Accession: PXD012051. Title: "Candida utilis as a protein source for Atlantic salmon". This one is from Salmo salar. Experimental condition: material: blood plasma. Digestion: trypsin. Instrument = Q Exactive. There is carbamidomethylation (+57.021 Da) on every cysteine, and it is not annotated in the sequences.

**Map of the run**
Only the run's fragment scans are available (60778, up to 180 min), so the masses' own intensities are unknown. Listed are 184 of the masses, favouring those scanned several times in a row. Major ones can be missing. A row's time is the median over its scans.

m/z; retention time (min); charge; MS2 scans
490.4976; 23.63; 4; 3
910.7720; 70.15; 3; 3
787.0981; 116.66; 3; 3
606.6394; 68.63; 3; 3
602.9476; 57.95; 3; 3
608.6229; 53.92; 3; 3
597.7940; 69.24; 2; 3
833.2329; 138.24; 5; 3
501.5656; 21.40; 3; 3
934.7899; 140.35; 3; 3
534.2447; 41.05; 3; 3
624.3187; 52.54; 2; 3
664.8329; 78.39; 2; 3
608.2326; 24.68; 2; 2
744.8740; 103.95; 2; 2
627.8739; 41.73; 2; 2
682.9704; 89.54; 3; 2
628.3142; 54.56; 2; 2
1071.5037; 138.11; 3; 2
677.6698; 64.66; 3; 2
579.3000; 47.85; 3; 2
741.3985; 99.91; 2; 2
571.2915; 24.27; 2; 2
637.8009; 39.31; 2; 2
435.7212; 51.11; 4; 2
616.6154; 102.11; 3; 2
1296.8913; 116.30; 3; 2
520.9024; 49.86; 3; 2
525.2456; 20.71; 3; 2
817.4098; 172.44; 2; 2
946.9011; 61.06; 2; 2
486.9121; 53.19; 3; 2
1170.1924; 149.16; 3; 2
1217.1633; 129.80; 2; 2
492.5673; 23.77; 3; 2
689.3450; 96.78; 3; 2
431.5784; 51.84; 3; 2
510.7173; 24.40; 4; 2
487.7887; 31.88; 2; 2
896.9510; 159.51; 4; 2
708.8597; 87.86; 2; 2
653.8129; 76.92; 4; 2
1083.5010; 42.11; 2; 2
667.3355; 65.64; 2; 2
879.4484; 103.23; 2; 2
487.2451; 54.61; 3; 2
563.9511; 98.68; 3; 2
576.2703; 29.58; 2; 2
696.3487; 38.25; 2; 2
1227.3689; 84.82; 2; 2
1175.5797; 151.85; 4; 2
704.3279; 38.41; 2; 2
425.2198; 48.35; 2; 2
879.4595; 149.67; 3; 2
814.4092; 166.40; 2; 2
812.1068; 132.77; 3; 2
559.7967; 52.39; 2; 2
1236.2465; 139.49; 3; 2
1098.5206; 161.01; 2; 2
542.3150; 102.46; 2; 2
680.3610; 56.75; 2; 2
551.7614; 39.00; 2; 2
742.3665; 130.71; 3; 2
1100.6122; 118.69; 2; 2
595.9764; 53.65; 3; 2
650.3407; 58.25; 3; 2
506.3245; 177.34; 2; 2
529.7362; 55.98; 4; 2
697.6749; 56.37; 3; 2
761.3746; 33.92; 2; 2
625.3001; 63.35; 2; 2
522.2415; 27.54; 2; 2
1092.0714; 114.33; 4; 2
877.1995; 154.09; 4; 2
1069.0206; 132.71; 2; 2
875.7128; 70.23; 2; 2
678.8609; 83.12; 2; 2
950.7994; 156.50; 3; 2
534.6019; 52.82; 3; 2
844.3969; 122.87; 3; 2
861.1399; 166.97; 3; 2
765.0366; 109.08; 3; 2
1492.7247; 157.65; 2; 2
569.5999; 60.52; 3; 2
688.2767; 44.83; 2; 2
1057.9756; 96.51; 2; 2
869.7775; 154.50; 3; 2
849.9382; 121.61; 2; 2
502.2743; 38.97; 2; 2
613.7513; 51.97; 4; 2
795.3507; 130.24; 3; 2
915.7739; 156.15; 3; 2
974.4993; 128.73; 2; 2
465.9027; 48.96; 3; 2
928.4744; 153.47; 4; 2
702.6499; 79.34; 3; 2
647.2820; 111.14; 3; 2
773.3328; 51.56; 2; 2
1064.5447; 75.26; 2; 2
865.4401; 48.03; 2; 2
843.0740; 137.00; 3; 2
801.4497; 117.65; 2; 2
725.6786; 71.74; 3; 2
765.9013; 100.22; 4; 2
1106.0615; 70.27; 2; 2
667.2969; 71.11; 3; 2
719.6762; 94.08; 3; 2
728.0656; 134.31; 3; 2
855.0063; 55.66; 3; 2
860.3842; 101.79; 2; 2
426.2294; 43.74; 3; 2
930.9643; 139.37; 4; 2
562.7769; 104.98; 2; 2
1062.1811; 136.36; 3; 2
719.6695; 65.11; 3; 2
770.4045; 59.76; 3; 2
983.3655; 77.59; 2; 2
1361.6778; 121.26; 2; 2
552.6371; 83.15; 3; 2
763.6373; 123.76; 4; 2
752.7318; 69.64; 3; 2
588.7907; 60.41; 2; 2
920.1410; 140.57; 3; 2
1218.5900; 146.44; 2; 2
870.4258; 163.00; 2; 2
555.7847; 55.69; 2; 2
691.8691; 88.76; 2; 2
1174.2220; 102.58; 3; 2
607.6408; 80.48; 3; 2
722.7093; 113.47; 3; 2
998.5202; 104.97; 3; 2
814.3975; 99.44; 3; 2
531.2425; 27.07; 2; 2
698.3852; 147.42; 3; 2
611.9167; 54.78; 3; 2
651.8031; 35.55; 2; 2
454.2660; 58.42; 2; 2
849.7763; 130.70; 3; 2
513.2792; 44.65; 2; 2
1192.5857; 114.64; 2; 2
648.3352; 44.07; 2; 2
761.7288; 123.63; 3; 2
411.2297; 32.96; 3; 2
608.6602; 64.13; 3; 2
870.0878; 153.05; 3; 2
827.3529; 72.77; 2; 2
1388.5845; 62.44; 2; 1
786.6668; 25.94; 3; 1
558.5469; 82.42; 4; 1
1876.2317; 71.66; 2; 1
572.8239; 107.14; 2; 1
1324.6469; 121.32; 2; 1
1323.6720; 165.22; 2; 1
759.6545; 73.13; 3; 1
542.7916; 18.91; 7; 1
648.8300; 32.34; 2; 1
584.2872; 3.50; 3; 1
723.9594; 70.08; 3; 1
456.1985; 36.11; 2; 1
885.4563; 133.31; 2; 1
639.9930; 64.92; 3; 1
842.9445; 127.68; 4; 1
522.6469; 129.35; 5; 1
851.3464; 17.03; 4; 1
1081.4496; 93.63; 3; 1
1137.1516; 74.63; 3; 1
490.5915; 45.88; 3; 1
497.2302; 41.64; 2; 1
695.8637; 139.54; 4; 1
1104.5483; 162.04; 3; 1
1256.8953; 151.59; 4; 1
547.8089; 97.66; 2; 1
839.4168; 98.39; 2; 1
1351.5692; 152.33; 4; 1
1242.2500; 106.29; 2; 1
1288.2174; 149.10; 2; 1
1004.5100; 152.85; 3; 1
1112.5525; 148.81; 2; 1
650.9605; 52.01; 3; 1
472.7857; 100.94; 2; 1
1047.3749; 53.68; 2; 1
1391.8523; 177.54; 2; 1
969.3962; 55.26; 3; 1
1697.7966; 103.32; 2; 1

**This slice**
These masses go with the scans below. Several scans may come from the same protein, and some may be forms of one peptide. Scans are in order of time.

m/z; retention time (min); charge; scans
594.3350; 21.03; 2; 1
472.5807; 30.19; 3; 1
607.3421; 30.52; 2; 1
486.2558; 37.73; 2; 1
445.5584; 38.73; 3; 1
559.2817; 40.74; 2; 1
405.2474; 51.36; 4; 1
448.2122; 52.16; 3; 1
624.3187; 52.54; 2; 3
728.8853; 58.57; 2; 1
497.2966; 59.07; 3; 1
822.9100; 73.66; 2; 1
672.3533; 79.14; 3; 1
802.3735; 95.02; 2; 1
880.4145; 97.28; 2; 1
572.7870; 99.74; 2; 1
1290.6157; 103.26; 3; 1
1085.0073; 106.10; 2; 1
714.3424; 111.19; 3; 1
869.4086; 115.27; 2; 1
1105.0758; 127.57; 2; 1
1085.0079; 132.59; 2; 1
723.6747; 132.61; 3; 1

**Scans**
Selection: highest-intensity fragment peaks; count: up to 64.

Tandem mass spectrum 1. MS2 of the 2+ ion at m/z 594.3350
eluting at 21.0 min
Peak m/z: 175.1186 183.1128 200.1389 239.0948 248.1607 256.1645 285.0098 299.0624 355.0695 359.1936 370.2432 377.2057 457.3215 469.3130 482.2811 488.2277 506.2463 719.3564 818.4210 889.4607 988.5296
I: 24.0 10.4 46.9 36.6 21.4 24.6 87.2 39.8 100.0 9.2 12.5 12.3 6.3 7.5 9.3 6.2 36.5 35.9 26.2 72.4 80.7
Labelled peaks: [(248.16, "y2"), (377.21, "y3"), (506.25, "y4"), (719.36, "y6"), (818.42, "y7"), (889.46, "y8"), (988.53, "y9"), (200.14, "b2"), (370.24, "b4"), (469.31, "b5"), (359.19, "y3-H2O"), (183.11, "b2-NH3")]
Sequence: AKVAVNVEETK
Match probability: 0.99
Protein: Apolipoprotein A-I isoform X1 (LOC100136573, A0A1S3NQ06)

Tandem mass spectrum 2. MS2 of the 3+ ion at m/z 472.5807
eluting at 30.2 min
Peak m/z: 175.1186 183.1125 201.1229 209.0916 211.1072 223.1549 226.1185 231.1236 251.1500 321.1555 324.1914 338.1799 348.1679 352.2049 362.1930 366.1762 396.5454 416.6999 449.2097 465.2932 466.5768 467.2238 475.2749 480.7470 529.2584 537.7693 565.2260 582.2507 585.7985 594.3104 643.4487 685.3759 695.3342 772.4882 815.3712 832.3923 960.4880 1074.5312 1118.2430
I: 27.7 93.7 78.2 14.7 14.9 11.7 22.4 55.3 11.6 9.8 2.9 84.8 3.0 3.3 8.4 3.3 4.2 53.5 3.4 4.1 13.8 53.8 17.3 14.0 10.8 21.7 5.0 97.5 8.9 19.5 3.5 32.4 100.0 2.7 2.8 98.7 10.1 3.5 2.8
Labelled peaks: [(175.12, "y1"), (338.18, "y2"), (467.22, "y3"), (582.25, "y4"), (695.33, "y5"), (348.17, "y5^2"), (832.39, "y6"), (416.70, "y6^2"), (960.49, "y7"), (480.75, "y7^2"), (1074.53, "y8"), (537.77, "y8^2"), (594.31, "y9^2"), (396.55, "y9^3"), (321.16, "y2-NH3"), (449.21, "y3-H2O"), (565.23, "y4-NH3"), (815.37, "y6-NH3"), (529.26, "y8-NH3^2"), (585.80, "y9-NH3^2"), (211.11, "b2-H2O"), (324.19, "b3-H2O"), (201.12, "a2"), (466.58, "p-H2O^3"), (223.15, "internal HI-CO"), (251.15, "internal HI"), (366.18, "internal HID")]
Sequence: EVLNKHIDEYR
Match probability: 0.99
Protein: Apolipoprotein A-I isoform X1 (LOC100136573, A0A1S3NQ06)

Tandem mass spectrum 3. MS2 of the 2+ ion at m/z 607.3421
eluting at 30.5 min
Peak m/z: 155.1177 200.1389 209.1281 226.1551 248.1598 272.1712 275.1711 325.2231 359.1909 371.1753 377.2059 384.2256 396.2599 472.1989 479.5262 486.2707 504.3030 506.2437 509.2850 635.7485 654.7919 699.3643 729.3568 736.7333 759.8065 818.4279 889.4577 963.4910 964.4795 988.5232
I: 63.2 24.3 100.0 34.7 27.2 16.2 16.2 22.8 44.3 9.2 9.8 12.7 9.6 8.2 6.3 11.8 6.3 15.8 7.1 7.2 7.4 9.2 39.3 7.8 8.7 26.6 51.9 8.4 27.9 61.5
Compared with scan 1, the neutral mass is about 26.01 Da heavier. Shared peaks include that scan's y2, y3, y4, y7, y8 and y9. Moved by the same mass: that scan's b2 to 226.16, b4 to 396.26.
Labelled peaks: [(248.16, "y2"), (377.21, "y3"), (506.24, "y4"), (818.43, "y7"), (889.46, "y8"), (988.52, "y9"), (226.16, "b2"), (325.22, "b3"), (396.26, "b4"), (359.19, "y3-H2O"), (209.13, "b2-NH3"), (384.23, "internal VAVN")]
Sequence: [+26.0157]-AKVAVNVEETK
Match probability: 0.80
Protein: Apolipoprotein A-I isoform X1 (LOC100136573, A0A1S3NQ06), if the peptide is right

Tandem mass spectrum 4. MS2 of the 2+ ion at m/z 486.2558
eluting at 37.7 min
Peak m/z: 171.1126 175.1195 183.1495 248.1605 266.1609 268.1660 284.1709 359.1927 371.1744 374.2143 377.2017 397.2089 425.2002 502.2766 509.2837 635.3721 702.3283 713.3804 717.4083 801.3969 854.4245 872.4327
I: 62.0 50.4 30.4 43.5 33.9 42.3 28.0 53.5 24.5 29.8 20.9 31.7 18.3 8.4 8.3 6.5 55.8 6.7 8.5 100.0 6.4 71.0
Labelled peaks: [(248.16, "y2"), (377.20, "y3"), (702.33, "y6"), (801.40, "y7"), (872.43, "y8"), (171.11, "b2"), (359.19, "y3-H2O"), (854.42, "y8-H2O"), (425.20, "internal VN[-17.0265]VE")]
Sequence: VAVN[-17.0265]VEETK
Match probability: 0.70
Protein: Apolipoprotein A-I isoform X1 (LOC100136573, A0A1S3NQ06), if the peptide is right

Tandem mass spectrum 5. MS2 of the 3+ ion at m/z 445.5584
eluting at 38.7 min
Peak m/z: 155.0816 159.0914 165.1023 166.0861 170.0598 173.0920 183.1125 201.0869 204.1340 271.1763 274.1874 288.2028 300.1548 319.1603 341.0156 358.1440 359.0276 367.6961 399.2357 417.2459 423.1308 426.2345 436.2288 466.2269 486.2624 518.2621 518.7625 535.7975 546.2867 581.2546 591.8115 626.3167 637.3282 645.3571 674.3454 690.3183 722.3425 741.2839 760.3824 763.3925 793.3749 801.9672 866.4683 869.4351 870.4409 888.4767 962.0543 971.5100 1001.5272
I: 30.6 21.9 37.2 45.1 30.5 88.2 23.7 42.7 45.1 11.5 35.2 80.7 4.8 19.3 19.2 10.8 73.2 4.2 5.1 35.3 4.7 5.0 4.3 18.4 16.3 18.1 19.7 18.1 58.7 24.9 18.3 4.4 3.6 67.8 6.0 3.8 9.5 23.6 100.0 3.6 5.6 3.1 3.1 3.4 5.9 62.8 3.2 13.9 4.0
Labelled peaks: [(288.20, "y2"), (417.25, "y3"), (546.29, "y4"), (645.36, "y5"), (760.38, "y6"), (888.48, "y7"), (518.26, "y8^2"), (201.09, "b2"), (300.15, "b3"), (690.32, "b6"), (271.18, "y2-NH3"), (399.24, "y3-H2O"), (436.23, "y7-NH3^2"), (971.51, "y8-CH4SO"), (486.26, "y8-CH4SO^2"), (626.32, "b6-CH4SO"), (173.09, "a2"), (518.76, "y8^2 M+1")]
Sequence: AEVM[+15.9949]KDVEELR
Match probability: 0.99
Protein: Apolipoprotein A-I isoform X1 (LOC100136573, A0A1S3NQ06)

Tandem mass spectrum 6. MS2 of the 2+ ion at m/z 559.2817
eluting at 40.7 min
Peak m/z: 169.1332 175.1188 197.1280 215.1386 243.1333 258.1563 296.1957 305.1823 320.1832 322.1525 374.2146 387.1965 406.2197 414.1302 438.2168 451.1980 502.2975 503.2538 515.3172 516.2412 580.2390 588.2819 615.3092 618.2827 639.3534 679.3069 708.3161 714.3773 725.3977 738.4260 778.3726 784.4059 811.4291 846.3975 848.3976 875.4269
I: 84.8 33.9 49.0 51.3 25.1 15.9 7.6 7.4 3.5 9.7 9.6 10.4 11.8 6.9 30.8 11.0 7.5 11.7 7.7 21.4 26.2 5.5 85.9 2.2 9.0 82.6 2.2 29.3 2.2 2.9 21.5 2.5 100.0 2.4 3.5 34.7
Labelled peaks: [(175.12, "y1"), (322.15, "y2"), (451.20, "y3"), (580.24, "y4"), (679.31, "y5"), (778.37, "y6"), (875.43, "y7"), (438.22, "y7^2"), (243.13, "b2"), (258.16, "y2-CH4SO"), (387.20, "y3-CH4SO"), (516.24, "y4-CH4SO"), (615.31, "y5-CH4SO"), (714.38, "y6-CH4SO"), (811.43, "y7-CH4SO"), (406.22, "y7-CH4SO^2"), (215.14, "a2"), (296.20, "internal PVV")]
Sequence: IEPVVEEM[+15.9949]R
Match probability: 0.99
Protein: Apolipoprotein A-I isoform X1 (LOC100136573, A0A1S3NQ06)

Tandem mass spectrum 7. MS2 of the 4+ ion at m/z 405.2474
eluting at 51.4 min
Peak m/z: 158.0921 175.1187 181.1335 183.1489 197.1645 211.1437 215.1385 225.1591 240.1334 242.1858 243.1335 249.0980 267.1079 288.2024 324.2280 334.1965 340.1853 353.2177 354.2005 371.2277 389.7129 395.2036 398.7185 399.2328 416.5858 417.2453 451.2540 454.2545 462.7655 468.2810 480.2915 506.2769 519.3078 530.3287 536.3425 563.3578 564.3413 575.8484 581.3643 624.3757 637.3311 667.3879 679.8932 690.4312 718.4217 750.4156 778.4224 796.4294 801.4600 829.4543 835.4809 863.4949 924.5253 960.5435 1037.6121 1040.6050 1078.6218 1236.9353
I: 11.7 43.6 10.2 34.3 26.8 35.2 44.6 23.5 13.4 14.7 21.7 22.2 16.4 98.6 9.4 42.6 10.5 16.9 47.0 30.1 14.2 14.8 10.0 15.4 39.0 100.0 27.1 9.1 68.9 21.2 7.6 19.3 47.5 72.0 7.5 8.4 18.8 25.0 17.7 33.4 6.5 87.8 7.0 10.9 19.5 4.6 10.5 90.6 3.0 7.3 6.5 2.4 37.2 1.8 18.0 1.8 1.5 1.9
Labelled peaks: [(175.12, "y1"), (288.20, "y2"), (417.25, "y3"), (530.33, "y4"), (667.39, "y5"), (334.20, "y5^2"), (796.43, "y6"), (398.72, "y6^2"), (924.53, "y7"), (462.77, "y7^2"), (1037.61, "y8"), (519.31, "y8^2"), (575.85, "y9^2"), (624.38, "y10^2"), (416.59, "y10^3"), (242.19, "b2"), (371.23, "b3"), (468.28, "b4"), (581.36, "b5"), (158.09, "y1-NH3"), (399.23, "y3-H2O"), (778.42, "y6-H2O"), (389.71, "y6-H2O^2"), (454.25, "y7-NH3^2"), (679.89, "y11-H2O^2"), (225.16, "b2-NH3"), (353.22, "b3-H2O"), (354.20, "b3-NH3"), (451.25, "b4-NH3"), (563.36, "b5-H2O"), (564.34, "b5-NH3"), (183.15, "internal PL-CO"), (211.14, "internal PL"), (215.14, "internal LE-CO"), (243.13, "internal LE"), (249.10, "internal EH-H2O"), (267.11, "internal EH"), (324.23, "internal PLI"), (340.19, "internal LEP"), (395.20, "internal KEH"), (718.42, "internal PLIKEH")]
Sequence: KLEPLIKEHIELR
Match probability: 0.99
Protein: Apolipoprotein A-I isoform X1 (LOC100136573, A0A1S3NQ06)

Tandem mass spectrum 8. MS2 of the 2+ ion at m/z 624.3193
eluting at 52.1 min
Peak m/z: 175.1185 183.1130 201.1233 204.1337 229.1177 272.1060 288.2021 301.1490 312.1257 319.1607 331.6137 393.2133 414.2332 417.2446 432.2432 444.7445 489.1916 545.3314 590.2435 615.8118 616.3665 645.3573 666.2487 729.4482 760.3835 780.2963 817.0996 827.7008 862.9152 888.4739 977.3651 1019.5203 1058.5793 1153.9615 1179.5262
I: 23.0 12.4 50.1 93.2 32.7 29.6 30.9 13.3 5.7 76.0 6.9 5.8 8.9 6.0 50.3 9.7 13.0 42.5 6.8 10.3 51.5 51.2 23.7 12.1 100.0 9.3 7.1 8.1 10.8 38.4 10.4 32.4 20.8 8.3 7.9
Relative to scan 5, the neutral mass is about 87.03 Da lighter. Recurring here: scan 5's y2, y3, y5, y6 and y7.
Labelled peaks: [(175.12, "y1"), (288.20, "y2"), (417.24, "y3"), (645.36, "y5"), (760.38, "y6"), (888.47, "y7"), (444.74, "y7^2"), (1019.52, "y8"), (229.12, "b2"), (201.12, "a2"), (615.81, "p-NH3^2")]
Sequence: EVMKDVEELR
Match probability: 0.99
Protein: Apolipoprotein A-I isoform X1 (LOC100136573, A0A1S3NQ06)

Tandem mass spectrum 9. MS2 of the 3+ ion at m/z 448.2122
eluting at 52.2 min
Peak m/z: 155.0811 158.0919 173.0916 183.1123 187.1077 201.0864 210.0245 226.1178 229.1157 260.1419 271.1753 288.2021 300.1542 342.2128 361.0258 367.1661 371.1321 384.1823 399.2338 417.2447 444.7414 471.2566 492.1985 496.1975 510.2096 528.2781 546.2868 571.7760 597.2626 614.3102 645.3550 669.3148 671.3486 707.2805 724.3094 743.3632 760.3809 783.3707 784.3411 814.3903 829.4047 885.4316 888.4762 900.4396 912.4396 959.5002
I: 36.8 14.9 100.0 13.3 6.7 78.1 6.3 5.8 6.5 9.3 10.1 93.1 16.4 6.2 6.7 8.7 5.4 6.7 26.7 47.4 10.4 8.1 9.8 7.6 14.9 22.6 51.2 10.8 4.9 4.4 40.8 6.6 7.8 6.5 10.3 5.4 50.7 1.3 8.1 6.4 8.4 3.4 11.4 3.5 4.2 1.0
Relative to scan 5, the neutral mass is about 7.96 Da heavier. Recurring here: that scan's b2, b3, y2, y3, y4 and y5.
Labelled peaks: [(288.20, "y2"), (417.24, "y3"), (546.29, "y4"), (645.36, "y5"), (784.34, "y6"), (912.44, "y7"), (571.78, "y9^2"), (201.09, "b2"), (300.15, "b3"), (158.09, "y1-NH3"), (271.18, "y2-NH3"), (399.23, "y3-H2O"), (528.28, "y4-H2O"), (173.09, "a2"), (229.12, "internal EV"), (260.14, "internal MK"), (496.20, "internal KD[+23.9581]VE")]
Sequence: AEVMKDVEELR with an aluminium ion in place of three protons (+23.958 Da); the site is not settled
Match probability: 0.90
Protein: Apolipoprotein A-I isoform X1 (LOC100136573, A0A1S3NQ06)

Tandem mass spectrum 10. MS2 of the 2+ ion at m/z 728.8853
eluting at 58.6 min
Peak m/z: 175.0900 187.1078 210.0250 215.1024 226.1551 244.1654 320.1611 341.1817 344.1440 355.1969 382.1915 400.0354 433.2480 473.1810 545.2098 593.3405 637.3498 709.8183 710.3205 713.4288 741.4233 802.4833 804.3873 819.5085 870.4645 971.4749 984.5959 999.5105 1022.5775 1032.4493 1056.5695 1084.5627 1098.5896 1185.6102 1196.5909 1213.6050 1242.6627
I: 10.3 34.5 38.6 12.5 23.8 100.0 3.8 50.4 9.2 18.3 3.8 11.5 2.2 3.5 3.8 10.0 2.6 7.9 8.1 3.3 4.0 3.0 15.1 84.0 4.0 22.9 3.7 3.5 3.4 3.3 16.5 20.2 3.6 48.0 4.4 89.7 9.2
Labelled peaks: [(244.17, "y2"), (984.60, "y8"), (1242.66, "y10"), (215.10, "b2"), (344.14, "b3"), (473.18, "b4"), (971.47, "b8"), (1084.56, "b9"), (1213.61, "b10"), (226.16, "y2-H2O"), (355.20, "y3-H2O"), (1196.59, "b10-NH3"), (187.11, "a2"), (1056.57, "a9"), (1185.61, "a10")]
Sequence: DVEELRTQLEPK
Match probability: 0.99
Protein: Apolipoprotein A-I isoform X1 (LOC100136573, A0A1S3NQ06)

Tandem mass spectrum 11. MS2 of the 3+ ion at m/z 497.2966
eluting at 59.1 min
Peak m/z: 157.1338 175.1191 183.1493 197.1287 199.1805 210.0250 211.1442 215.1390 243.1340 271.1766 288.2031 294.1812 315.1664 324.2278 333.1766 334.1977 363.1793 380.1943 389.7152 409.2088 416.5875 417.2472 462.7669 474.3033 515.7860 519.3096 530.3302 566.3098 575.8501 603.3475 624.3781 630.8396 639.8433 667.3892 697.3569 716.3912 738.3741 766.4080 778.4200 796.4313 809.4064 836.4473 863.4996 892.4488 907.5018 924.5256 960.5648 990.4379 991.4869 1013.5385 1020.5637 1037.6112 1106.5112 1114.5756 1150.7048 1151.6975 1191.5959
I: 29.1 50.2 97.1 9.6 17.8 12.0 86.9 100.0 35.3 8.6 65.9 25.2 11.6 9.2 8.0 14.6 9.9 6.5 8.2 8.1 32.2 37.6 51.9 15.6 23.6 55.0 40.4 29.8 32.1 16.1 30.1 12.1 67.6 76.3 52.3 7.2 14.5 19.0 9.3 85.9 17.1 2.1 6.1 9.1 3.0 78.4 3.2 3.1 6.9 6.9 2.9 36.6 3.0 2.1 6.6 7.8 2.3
Relative to scan 7, this peptide measures about 128.09 Da lighter. Shared peaks include that scan's y6, y7, y7^2, y8, y8^2, y9^2, y10^2 and y10^3. Moved by the same mass: scan 7's b3 to 243.13 (b2 here).
Labelled peaks: [(175.12, "y1"), (288.20, "y2"), (417.25, "y3"), (530.33, "y4"), (667.39, "y5"), (334.20, "y5^2"), (796.43, "y6"), (924.53, "y7"), (462.77, "y7^2"), (1037.61, "y8"), (519.31, "y8^2"), (1150.70, "y9"), (575.85, "y9^2"), (624.38, "y10^2"), (416.59, "y10^3"), (243.13, "b2"), (271.18, "y2-NH3"), (778.42, "y6-H2O"), (389.72, "y6-H2O^2"), (907.50, "y7-NH3"), (215.14, "a2"), (183.15, "internal PL-CO"), (211.14, "internal PL"), (324.23, "internal PLI"), (380.19, "internal EHI")]
Sequence: LEPLIKEHIELR
Match probability: 0.99
Protein: Apolipoprotein A-I isoform X1 (LOC100136573, A0A1S3NQ06)

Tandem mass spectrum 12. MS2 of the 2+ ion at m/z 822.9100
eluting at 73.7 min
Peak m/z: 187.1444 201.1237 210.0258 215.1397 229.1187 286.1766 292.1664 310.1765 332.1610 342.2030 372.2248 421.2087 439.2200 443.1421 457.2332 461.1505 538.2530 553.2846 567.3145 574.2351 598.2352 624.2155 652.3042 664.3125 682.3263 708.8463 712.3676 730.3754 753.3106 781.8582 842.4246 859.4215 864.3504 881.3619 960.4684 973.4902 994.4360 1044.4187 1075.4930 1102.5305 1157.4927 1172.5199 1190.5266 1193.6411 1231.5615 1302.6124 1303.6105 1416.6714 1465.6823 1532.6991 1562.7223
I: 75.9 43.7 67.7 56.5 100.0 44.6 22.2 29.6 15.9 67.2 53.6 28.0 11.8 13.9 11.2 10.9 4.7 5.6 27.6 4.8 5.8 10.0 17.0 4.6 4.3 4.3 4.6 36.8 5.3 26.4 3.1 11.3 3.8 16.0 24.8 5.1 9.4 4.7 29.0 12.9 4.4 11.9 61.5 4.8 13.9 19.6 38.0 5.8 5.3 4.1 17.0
Labelled peaks: [(310.18, "y2"), (439.22, "y3"), (567.31, "y4"), (730.38, "y5"), (859.42, "y6"), (960.47, "y7"), (1075.49, "y8"), (538.25, "y8^2"), (1190.53, "y9"), (1303.61, "y10"), (652.30, "y10^2"), (1416.67, "y11"), (708.85, "y11^2"), (229.12, "b2"), (342.20, "b3"), (292.17, "y2-H2O"), (421.21, "y3-H2O"), (712.37, "y5-H2O"), (1172.52, "y9-H2O"), (201.12, "a2"), (457.23, "internal DLLD"), (461.15, "internal DDTE")]
Sequence: IDLLDDTEYKEYK
Match probability: 0.90
Protein: Apolipoprotein A-I isoform X1 (LOC100136573, A0A1S3NQ06)

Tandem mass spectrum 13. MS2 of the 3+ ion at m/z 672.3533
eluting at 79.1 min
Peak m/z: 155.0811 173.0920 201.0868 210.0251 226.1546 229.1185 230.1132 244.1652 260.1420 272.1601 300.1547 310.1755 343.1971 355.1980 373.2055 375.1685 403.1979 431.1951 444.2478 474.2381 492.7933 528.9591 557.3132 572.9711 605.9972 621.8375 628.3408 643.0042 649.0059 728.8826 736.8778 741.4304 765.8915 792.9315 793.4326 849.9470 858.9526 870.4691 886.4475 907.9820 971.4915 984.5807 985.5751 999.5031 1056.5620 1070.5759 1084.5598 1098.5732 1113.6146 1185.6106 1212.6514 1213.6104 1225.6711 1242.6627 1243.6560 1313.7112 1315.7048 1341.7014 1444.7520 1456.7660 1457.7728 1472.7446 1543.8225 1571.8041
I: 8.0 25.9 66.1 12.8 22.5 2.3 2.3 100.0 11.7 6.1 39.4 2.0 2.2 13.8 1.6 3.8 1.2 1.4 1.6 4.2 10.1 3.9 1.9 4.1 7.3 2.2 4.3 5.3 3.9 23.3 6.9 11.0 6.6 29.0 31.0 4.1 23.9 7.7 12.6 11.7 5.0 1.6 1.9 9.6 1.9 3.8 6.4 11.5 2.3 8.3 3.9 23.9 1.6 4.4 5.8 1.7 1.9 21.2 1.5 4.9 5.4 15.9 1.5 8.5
Relative to scan 10, the neutral mass is about 558.28 Da heavier. The peaks in common include that scan's y2, y8 and y10.
Labelled peaks: [(244.17, "y2"), (373.21, "y3"), (984.58, "y8"), (492.79, "y8^2"), (1113.61, "y9"), (557.31, "y9^2"), (1242.66, "y10"), (621.84, "y10^2"), (1456.77, "y12"), (728.88, "y12^2"), (792.93, "y13^2"), (907.98, "y15^2"), (201.09, "b2"), (300.15, "b3"), (431.20, "b4"), (886.45, "b15^2"), (226.15, "y2-H2O"), (355.20, "y3-H2O"), (849.95, "y14-NH3^2"), (173.09, "a2"), (272.16, "a3"), (403.20, "a4"), (229.12, "internal EV"), (230.11, "internal TQ"), (260.14, "internal MK"), (343.20, "internal KDV"), (375.17, "internal MKD"), (474.24, "internal VMKD"), (793.43, "y13^2 M+1"), (1243.66, "y10 M+1"), (1457.77, "y12 M+1")]
Sequence: AEVMKDVEELRTQLEPK
Match probability: 0.99
Protein: Apolipoprotein A-I isoform X1 (LOC100136573, A0A1S3NQ06)

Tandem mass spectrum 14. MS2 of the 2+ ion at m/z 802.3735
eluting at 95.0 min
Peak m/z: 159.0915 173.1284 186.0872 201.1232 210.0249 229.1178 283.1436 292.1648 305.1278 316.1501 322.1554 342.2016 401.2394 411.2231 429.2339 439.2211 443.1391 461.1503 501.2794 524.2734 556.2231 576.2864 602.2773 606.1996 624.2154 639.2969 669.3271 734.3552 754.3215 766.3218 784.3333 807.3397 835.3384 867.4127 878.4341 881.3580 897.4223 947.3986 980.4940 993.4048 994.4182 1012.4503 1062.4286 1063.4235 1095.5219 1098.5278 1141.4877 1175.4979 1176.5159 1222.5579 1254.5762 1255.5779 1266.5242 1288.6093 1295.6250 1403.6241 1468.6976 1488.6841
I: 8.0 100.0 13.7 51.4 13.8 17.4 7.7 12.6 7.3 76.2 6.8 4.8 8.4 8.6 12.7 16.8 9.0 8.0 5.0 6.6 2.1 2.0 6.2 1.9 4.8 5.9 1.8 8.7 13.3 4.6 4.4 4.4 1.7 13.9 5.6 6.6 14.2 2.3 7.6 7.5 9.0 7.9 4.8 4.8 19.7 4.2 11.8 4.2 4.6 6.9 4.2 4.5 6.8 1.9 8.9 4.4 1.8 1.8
Labelled peaks: [(439.22, "y3"), (602.28, "y4"), (947.40, "y7"), (1062.43, "y8"), (1175.50, "y9"), (1288.61, "y10"), (1403.62, "y11"), (201.12, "b2"), (316.15, "b3"), (429.23, "b4"), (411.22, "b4-H2O"), (173.13, "a2"), (401.24, "a4"), (229.12, "internal ID"), (292.16, "internal YK"), (342.20, "internal IDL"), (461.15, "internal DDTE"), (1063.42, "y8 M+1")]
Sequence: SIDLLDDTEYKEY
Match probability: 0.99
Protein: Apolipoprotein A-I isoform X1 (LOC100136573, A0A1S3NQ06)

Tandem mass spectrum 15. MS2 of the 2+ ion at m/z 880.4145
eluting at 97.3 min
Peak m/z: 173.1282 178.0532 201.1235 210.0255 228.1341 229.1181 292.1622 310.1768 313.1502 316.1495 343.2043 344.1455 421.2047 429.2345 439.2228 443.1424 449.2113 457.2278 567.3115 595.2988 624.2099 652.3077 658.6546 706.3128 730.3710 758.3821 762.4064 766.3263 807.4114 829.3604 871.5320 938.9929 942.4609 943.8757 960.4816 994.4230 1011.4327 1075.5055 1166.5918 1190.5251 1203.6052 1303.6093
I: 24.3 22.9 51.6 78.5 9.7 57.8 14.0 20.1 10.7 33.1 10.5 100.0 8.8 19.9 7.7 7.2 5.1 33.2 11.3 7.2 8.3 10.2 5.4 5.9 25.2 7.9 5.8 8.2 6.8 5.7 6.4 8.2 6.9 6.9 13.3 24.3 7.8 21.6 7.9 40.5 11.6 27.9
Against scan 12, this peptide measures about 115.01 Da heavier. The peaks in common include that scan's y3, y4, y5, y7, y8, y9, y10 and y10^2.
Labelled peaks: [(310.18, "y2"), (439.22, "y3"), (567.31, "y4"), (730.37, "y5"), (960.48, "y7"), (1075.51, "y8"), (1190.53, "y9"), (1303.61, "y10"), (652.31, "y10^2"), (229.12, "b2"), (344.15, "b3"), (457.23, "b4"), (421.20, "y3-H2O"), (942.46, "y7-H2O"), (201.12, "a2"), (316.15, "a3"), (429.23, "a4")]
Sequence: [+27.9949]-SIDLLDDTEYKEYK
Match probability: 0.60
Could also be: S[+27.9949]IDLLDDTEYKEYK (0.25)
Protein: Apolipoprotein A-I isoform X1 (LOC100136573, A0A1S3NQ06)

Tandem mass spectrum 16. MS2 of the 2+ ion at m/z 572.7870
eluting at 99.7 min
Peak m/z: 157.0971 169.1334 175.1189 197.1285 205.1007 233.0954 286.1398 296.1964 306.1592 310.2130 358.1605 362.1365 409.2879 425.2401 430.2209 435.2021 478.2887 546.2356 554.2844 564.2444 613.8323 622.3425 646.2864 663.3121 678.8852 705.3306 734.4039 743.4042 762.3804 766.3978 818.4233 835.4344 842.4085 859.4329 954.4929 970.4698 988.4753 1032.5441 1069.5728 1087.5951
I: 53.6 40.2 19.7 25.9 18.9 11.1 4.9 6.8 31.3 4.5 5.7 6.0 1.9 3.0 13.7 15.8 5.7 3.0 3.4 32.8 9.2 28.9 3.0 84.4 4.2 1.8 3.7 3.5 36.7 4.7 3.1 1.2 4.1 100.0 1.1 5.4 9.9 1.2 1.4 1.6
Labelled peaks: [(175.12, "y1"), (306.16, "y2"), (435.20, "y3"), (564.24, "y4"), (663.31, "y5"), (762.38, "y6"), (859.43, "y7"), (430.22, "y7^2"), (988.48, "y8"), (157.10, "b1"), (286.14, "b2"), (546.24, "y4-H2O"), (646.29, "y5-NH3"), (842.41, "y7-NH3"), (169.13, "internal PV-CO"), (197.13, "internal PV"), (296.20, "internal PVV"), (358.16, "internal VEE"), (425.24, "internal EPVV"), (554.28, "internal PVVEE")]
Sequence: [+43.0058]-IEPVVEEMR
Match probability: 0.90
Protein: Apolipoprotein A-I isoform X1 (LOC100136573, A0A1S3NQ06)

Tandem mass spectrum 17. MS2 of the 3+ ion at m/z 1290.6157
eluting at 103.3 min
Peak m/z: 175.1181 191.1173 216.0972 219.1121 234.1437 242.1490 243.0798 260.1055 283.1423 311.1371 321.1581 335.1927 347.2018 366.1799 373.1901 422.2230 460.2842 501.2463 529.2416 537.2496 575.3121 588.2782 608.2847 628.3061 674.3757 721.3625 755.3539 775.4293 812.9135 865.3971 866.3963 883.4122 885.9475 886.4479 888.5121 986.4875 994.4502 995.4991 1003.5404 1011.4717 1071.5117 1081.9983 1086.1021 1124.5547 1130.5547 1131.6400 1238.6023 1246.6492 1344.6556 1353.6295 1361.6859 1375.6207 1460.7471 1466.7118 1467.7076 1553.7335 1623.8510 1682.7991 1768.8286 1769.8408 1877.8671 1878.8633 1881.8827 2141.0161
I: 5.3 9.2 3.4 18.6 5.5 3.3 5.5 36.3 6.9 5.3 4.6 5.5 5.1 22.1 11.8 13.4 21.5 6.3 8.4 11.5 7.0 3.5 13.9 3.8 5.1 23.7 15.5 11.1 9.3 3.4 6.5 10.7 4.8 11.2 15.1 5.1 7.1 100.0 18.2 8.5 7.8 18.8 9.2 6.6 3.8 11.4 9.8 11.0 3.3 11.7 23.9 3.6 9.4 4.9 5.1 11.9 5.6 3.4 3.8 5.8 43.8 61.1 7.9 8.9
Labelled peaks: [(234.14, "y2"), (335.19, "y3"), (422.22, "y4"), (537.25, "y5"), (608.28, "y6"), (755.35, "y7"), (883.41, "y8"), (1011.47, "y9"), (1124.55, "y10"), (1238.60, "y11"), (1353.63, "y12"), (1466.71, "y13"), (1553.73, "y14"), (1768.83, "y16"), (865.40, "y8-H2O"), (994.45, "y9-NH3"), (1467.71, "y13 M+1"), (1769.84, "y16 M+1")]
Sequence: SIDLLDDTEYKEYKM[+15.9949]QLSQSLDNLQQFADSTSK
Match probability: 0.90
Protein: Apolipoprotein A-I isoform X1 (LOC100136573, A0A1S3NQ06)

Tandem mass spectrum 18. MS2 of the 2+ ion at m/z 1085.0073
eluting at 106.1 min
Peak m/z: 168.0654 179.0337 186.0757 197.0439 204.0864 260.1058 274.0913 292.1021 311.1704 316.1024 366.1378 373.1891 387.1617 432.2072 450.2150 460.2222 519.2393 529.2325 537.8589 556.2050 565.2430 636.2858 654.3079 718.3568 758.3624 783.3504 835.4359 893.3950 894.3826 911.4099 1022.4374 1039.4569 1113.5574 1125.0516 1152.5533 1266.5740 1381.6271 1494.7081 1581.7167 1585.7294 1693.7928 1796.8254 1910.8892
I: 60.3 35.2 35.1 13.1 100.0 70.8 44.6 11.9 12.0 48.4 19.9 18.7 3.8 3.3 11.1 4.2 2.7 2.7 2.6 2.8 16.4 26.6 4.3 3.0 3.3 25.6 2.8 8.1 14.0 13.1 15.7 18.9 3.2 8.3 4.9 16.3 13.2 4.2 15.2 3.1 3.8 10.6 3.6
Labelled peaks: [(450.22, "y4"), (565.24, "y5"), (636.29, "y6"), (783.35, "y7"), (911.41, "y8"), (1039.46, "y9"), (1152.55, "y10"), (1266.57, "y11"), (1381.63, "y12"), (1494.71, "y13"), (1581.72, "y14"), (1796.83, "y16"), (260.11, "b2"), (373.19, "b3"), (460.22, "b4"), (432.21, "y4-H2O"), (893.40, "y8-H2O"), (894.38, "y8-NH3"), (1022.44, "y9-NH3")]
Sequence: MQLSQSLDNLQQFADS[+27.9949]TSK
Match probability: 0.40
Could also be: MQLSQSLDNLQQFADSTS[+27.9949]K (0.40); MQLSQSLDNLQQFADST[+27.9949]SK (0.05)
Protein: Apolipoprotein A-I isoform X1 (LOC100136573, A0A1S3NQ06)

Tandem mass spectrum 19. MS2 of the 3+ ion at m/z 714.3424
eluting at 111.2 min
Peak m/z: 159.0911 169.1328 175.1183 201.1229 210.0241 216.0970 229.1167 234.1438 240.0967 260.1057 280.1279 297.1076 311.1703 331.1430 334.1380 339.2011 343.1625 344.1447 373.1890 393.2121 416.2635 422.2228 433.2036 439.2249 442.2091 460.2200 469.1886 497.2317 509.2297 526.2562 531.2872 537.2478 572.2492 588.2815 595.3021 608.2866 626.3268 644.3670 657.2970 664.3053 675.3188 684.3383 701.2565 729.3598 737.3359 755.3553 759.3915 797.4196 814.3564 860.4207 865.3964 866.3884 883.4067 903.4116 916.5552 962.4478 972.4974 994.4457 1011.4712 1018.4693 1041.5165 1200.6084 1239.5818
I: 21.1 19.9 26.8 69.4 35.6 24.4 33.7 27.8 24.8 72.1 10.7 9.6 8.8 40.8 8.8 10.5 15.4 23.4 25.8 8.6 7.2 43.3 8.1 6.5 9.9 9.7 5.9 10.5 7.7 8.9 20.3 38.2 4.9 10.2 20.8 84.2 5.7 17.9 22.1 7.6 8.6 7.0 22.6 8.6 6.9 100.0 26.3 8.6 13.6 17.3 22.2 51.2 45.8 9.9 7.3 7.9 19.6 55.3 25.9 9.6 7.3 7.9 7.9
Against scan 17, the neutral mass is about 1728.82 Da lighter. Recurring here: that scan's y2, y4, y5, y6, y7, y8 and y9.
Labelled peaks: [(234.14, "y2"), (422.22, "y4"), (537.25, "y5"), (608.29, "y6"), (755.36, "y7"), (883.41, "y8"), (442.21, "y8^2"), (1011.47, "y9"), (260.11, "b2"), (373.19, "b3"), (460.22, "b4"), (588.28, "b5"), (903.41, "b8"), (737.34, "y7-H2O"), (865.40, "y8-H2O"), (866.39, "y8-NH3"), (433.20, "y8-H2O^2"), (994.45, "y9-NH3"), (497.23, "y9-H2O^2"), (657.30, "b6-H2O"), (201.12, "internal LS"), (216.10, "internal SQ"), (229.12, "internal LD"), (334.14, "internal FAD"), (343.16, "internal LDN")]
Sequence: MQLSQSLDNLQQFADSTSK
Match probability: 0.99
Protein: Apolipoprotein A-I isoform X1 (LOC100136573, A0A1S3NQ06)

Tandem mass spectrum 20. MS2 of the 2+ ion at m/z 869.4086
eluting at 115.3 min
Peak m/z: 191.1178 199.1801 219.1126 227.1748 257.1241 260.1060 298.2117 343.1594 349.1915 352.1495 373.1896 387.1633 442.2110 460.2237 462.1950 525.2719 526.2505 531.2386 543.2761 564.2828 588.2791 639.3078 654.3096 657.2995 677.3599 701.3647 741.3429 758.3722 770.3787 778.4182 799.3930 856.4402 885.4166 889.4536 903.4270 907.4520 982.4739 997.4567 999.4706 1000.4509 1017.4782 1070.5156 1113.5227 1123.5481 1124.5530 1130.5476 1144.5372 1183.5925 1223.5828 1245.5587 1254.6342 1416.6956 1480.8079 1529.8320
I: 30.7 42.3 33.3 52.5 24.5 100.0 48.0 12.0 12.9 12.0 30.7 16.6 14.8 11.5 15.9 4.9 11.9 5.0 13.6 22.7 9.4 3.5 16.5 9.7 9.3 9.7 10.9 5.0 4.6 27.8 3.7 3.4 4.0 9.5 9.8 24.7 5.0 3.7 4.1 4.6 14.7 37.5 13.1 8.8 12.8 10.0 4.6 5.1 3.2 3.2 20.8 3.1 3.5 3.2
Against scan 19, this peptide measures about 403.20 Da lighter. Shared peaks include scan 19's b2, b3, b4, b5 and b8. Moved by the same mass: that scan's y7 to 352.15 (y3 here).
Labelled peaks: [(352.15, "y3"), (260.11, "b2"), (373.19, "b3"), (460.22, "b4"), (588.28, "b5"), (903.43, "b8"), (1130.55, "b10"), (462.20, "y4-H2O"), (442.21, "b4-H2O"), (657.30, "b6-H2O"), (770.38, "b7-H2O"), (885.42, "b8-H2O"), (1113.52, "b10-NH3"), (343.16, "internal LDN")]
Sequence: MQLSQSLDNLQQFAD
Match probability: 0.99
Protein: Apolipoprotein A-I isoform X1 (LOC100136573, A0A1S3NQ06)

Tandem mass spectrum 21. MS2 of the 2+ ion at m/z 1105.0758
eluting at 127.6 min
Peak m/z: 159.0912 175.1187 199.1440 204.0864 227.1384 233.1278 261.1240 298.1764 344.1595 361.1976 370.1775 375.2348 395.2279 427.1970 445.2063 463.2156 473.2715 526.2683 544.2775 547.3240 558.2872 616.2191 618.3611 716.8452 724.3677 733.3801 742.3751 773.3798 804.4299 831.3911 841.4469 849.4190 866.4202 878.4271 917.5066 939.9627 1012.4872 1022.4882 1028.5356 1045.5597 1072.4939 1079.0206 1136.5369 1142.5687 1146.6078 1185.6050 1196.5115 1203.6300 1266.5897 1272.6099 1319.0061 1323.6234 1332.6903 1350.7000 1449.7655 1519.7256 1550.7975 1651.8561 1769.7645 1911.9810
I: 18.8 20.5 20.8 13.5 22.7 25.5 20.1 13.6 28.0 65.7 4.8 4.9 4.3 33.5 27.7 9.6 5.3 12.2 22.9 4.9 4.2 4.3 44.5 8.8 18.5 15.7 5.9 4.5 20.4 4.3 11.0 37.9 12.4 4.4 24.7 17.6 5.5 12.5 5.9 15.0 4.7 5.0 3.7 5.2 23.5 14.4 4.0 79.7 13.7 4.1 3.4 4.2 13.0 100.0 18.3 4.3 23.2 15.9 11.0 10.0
Labelled peaks: [(175.12, "y1"), (375.23, "y3"), (547.32, "y5"), (618.36, "y6"), (733.38, "y7"), (804.43, "y8"), (917.51, "y9"), (1045.56, "y10"), (1146.61, "y11"), (1203.63, "y12"), (1350.70, "y13"), (1449.77, "y14"), (1550.80, "y15"), (1651.86, "y16"), (1911.98, "y18"), (227.14, "b2"), (298.18, "b3"), (395.23, "b4"), (558.29, "b5"), (1028.54, "y10-NH3"), (1185.61, "y12-H2O"), (1332.69, "y13-H2O"), (742.38, "b7-H2O"), (841.45, "b8-H2O"), (199.14, "a2"), (233.13, "internal PY-CO"), (261.12, "internal PY"), (463.22, "internal PYTT")]
Sequence: [+26.0157]-SLAPYTTVFGTQLADATATVR
Match probability: 0.80
Protein: Apolipoprotein A-I isoform X1 (LOC100136573, A0A1S3NQ06), if the peptide is right

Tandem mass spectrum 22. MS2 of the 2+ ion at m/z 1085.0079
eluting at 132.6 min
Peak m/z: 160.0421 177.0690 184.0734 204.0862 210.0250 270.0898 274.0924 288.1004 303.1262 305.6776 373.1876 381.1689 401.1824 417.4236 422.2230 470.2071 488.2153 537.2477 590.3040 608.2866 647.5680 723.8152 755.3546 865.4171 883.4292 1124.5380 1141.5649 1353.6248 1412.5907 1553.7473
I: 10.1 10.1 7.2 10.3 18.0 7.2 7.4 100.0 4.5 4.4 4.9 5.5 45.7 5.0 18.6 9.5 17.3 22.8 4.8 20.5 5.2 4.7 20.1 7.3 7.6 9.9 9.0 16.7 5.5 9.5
Against scan 19, the neutral mass is about 28.00 Da heavier. Shared peaks include scan 19's y4, y5, y6 and y7. Moved by the same mass: that scan's b2 to 288.10, b3 to 401.18, b4 to 488.22.
Labelled peaks: [(422.22, "y4"), (537.25, "y5"), (608.29, "y6"), (755.35, "y7"), (1353.62, "y12"), (1553.75, "y14"), (160.04, "b1"), (288.10, "b2"), (401.18, "b3"), (488.22, "b4"), (270.09, "b2-H2O"), (470.21, "b4-H2O"), (373.19, "a3"), (303.13, "internal SQS")]
Sequence: [+27.9949]-MQLSQSLDNLQQFADSTSK
Match probability: 0.90
Protein: Apolipoprotein A-I isoform X1 (LOC100136573, A0A1S3NQ06)

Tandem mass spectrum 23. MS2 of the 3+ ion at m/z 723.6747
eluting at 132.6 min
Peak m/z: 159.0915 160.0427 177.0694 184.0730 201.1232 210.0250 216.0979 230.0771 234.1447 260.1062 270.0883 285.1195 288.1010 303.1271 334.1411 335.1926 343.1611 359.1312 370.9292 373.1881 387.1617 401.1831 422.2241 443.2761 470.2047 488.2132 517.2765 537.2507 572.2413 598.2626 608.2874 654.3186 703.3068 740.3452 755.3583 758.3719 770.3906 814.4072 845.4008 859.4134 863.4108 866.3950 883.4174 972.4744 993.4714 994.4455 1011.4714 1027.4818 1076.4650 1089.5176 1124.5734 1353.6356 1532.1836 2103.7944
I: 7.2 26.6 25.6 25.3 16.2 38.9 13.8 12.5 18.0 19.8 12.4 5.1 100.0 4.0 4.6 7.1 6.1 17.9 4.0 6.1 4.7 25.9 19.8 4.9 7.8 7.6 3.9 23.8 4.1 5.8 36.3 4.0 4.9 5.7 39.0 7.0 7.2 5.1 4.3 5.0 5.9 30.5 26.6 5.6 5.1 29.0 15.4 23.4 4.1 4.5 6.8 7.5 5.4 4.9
Same neutral mass as scan 22, at another charge and at about the same time. Recurring here: scan 22's b2, b3, b4, y4, y5, y6, y7 and y12.
Labelled peaks: [(234.14, "y2"), (335.19, "y3"), (422.22, "y4"), (537.25, "y5"), (608.29, "y6"), (755.36, "y7"), (883.42, "y8"), (1011.47, "y9"), (1353.64, "y12"), (160.04, "b1"), (288.10, "b2"), (401.18, "b3"), (488.21, "b4"), (703.31, "b6"), (866.40, "y8-NH3"), (993.47, "y9-H2O"), (994.45, "y9-NH3"), (270.09, "b2-H2O"), (470.20, "b4-H2O"), (598.26, "b5-H2O"), (260.11, "a2"), (373.19, "a3"), (201.12, "internal LS"), (216.10, "internal SQ"), (230.08, "internal DN"), (285.12, "internal SQS-H2O"), (303.13, "internal SQS"), (334.14, "internal FAD"), (343.16, "internal LDN"), (517.28, "internal LQQF")]
Sequence: [+27.9949]-MQLSQSLDNLQQFADSTSK
Match probability: 0.90
Protein: Apolipoprotein A-I isoform X1 (LOC100136573, A0A1S3NQ06)

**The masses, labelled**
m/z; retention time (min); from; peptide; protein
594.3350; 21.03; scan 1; AKVAVNVEETK; Apolipoprotein A-I isoform X1 (A0A1S3NQ06)
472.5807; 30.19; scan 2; EVLNKHIDEYR; Apolipoprotein A-I isoform X1 (A0A1S3NQ06)
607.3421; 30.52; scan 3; [+26.0157]-AKVAVNVEETK (uncertain); Apolipoprotein A-I isoform X1 (A0A1S3NQ06), if the peptide is right
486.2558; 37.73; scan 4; VAVN[-17.0265]VEETK (uncertain); Apolipoprotein A-I isoform X1 (A0A1S3NQ06), if the peptide is right
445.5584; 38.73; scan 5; AEVM[+15.9949]KDVEELR; Apolipoprotein A-I isoform X1 (A0A1S3NQ06)
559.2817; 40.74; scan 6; IEPVVEEM[+15.9949]R; Apolipoprotein A-I isoform X1 (A0A1S3NQ06)
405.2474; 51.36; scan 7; KLEPLIKEHIELR; Apolipoprotein A-I isoform X1 (A0A1S3NQ06)
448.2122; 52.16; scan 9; AEVMKDVEELR with an aluminium ion in place of three protons (+23.958 Da) (unlocalised); Apolipoprotein A-I isoform X1 (A0A1S3NQ06)
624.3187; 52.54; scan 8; EVMKDVEELR; Apolipoprotein A-I isoform X1 (A0A1S3NQ06)
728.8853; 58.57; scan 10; DVEELRTQLEPK; Apolipoprotein A-I isoform X1 (A0A1S3NQ06)
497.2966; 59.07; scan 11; LEPLIKEHIELR; Apolipoprotein A-I isoform X1 (A0A1S3NQ06)
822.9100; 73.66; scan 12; IDLLDDTEYKEYK; Apolipoprotein A-I isoform X1 (A0A1S3NQ06)
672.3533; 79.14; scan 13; AEVMKDVEELRTQLEPK; Apolipoprotein A-I isoform X1 (A0A1S3NQ06)
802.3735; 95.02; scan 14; SIDLLDDTEYKEY; Apolipoprotein A-I isoform X1 (A0A1S3NQ06)
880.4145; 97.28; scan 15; [+27.9949]-SIDLLDDTEYKEYK (site uncertain); Apolipoprotein A-I isoform X1 (A0A1S3NQ06)
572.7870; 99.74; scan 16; [+43.0058]-IEPVVEEMR; Apolipoprotein A-I isoform X1 (A0A1S3NQ06)
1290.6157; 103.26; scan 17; SIDLLDDTEYKEYKM[+15.9949]QLSQSLDNLQQFADSTSK; Apolipoprotein A-I isoform X1 (A0A1S3NQ06)
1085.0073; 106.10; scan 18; MQLSQSLDNLQQFADS[+27.9949]TSK (site uncertain); Apolipoprotein A-I isoform X1 (A0A1S3NQ06)
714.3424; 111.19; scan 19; MQLSQSLDNLQQFADSTSK; Apolipoprotein A-I isoform X1 (A0A1S3NQ06)
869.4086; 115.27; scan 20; MQLSQSLDNLQQFAD; Apolipoprotein A-I isoform X1 (A0A1S3NQ06)
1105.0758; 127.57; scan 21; [+26.0157]-SLAPYTTVFGTQLADATATVR (uncertain); Apolipoprotein A-I isoform X1 (A0A1S3NQ06), if the peptide is right
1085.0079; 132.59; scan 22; [+27.9949]-MQLSQSLDNLQQFADSTSK; Apolipoprotein A-I isoform X1 (A0A1S3NQ06)
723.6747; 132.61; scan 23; [+27.9949]-MQLSQSLDNLQQFADSTSK; Apolipoprotein A-I isoform X1 (A0A1S3NQ06)

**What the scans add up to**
- Scans 1, 2, 5, 6, 7, 8, 9, 10, 11, 12, 13, 14, 15, 16, 17, 18, 19, 20, 22 and 23: 15 peptides of Apolipoprotein A-I isoform X1 (LOC100136573, A0A1S3NQ06). These scans cover residues 50-82, 104-120, 126-136, 138-150 and 161-180 of its 262 residues. Scans 3, 4 and 21 may belong here too.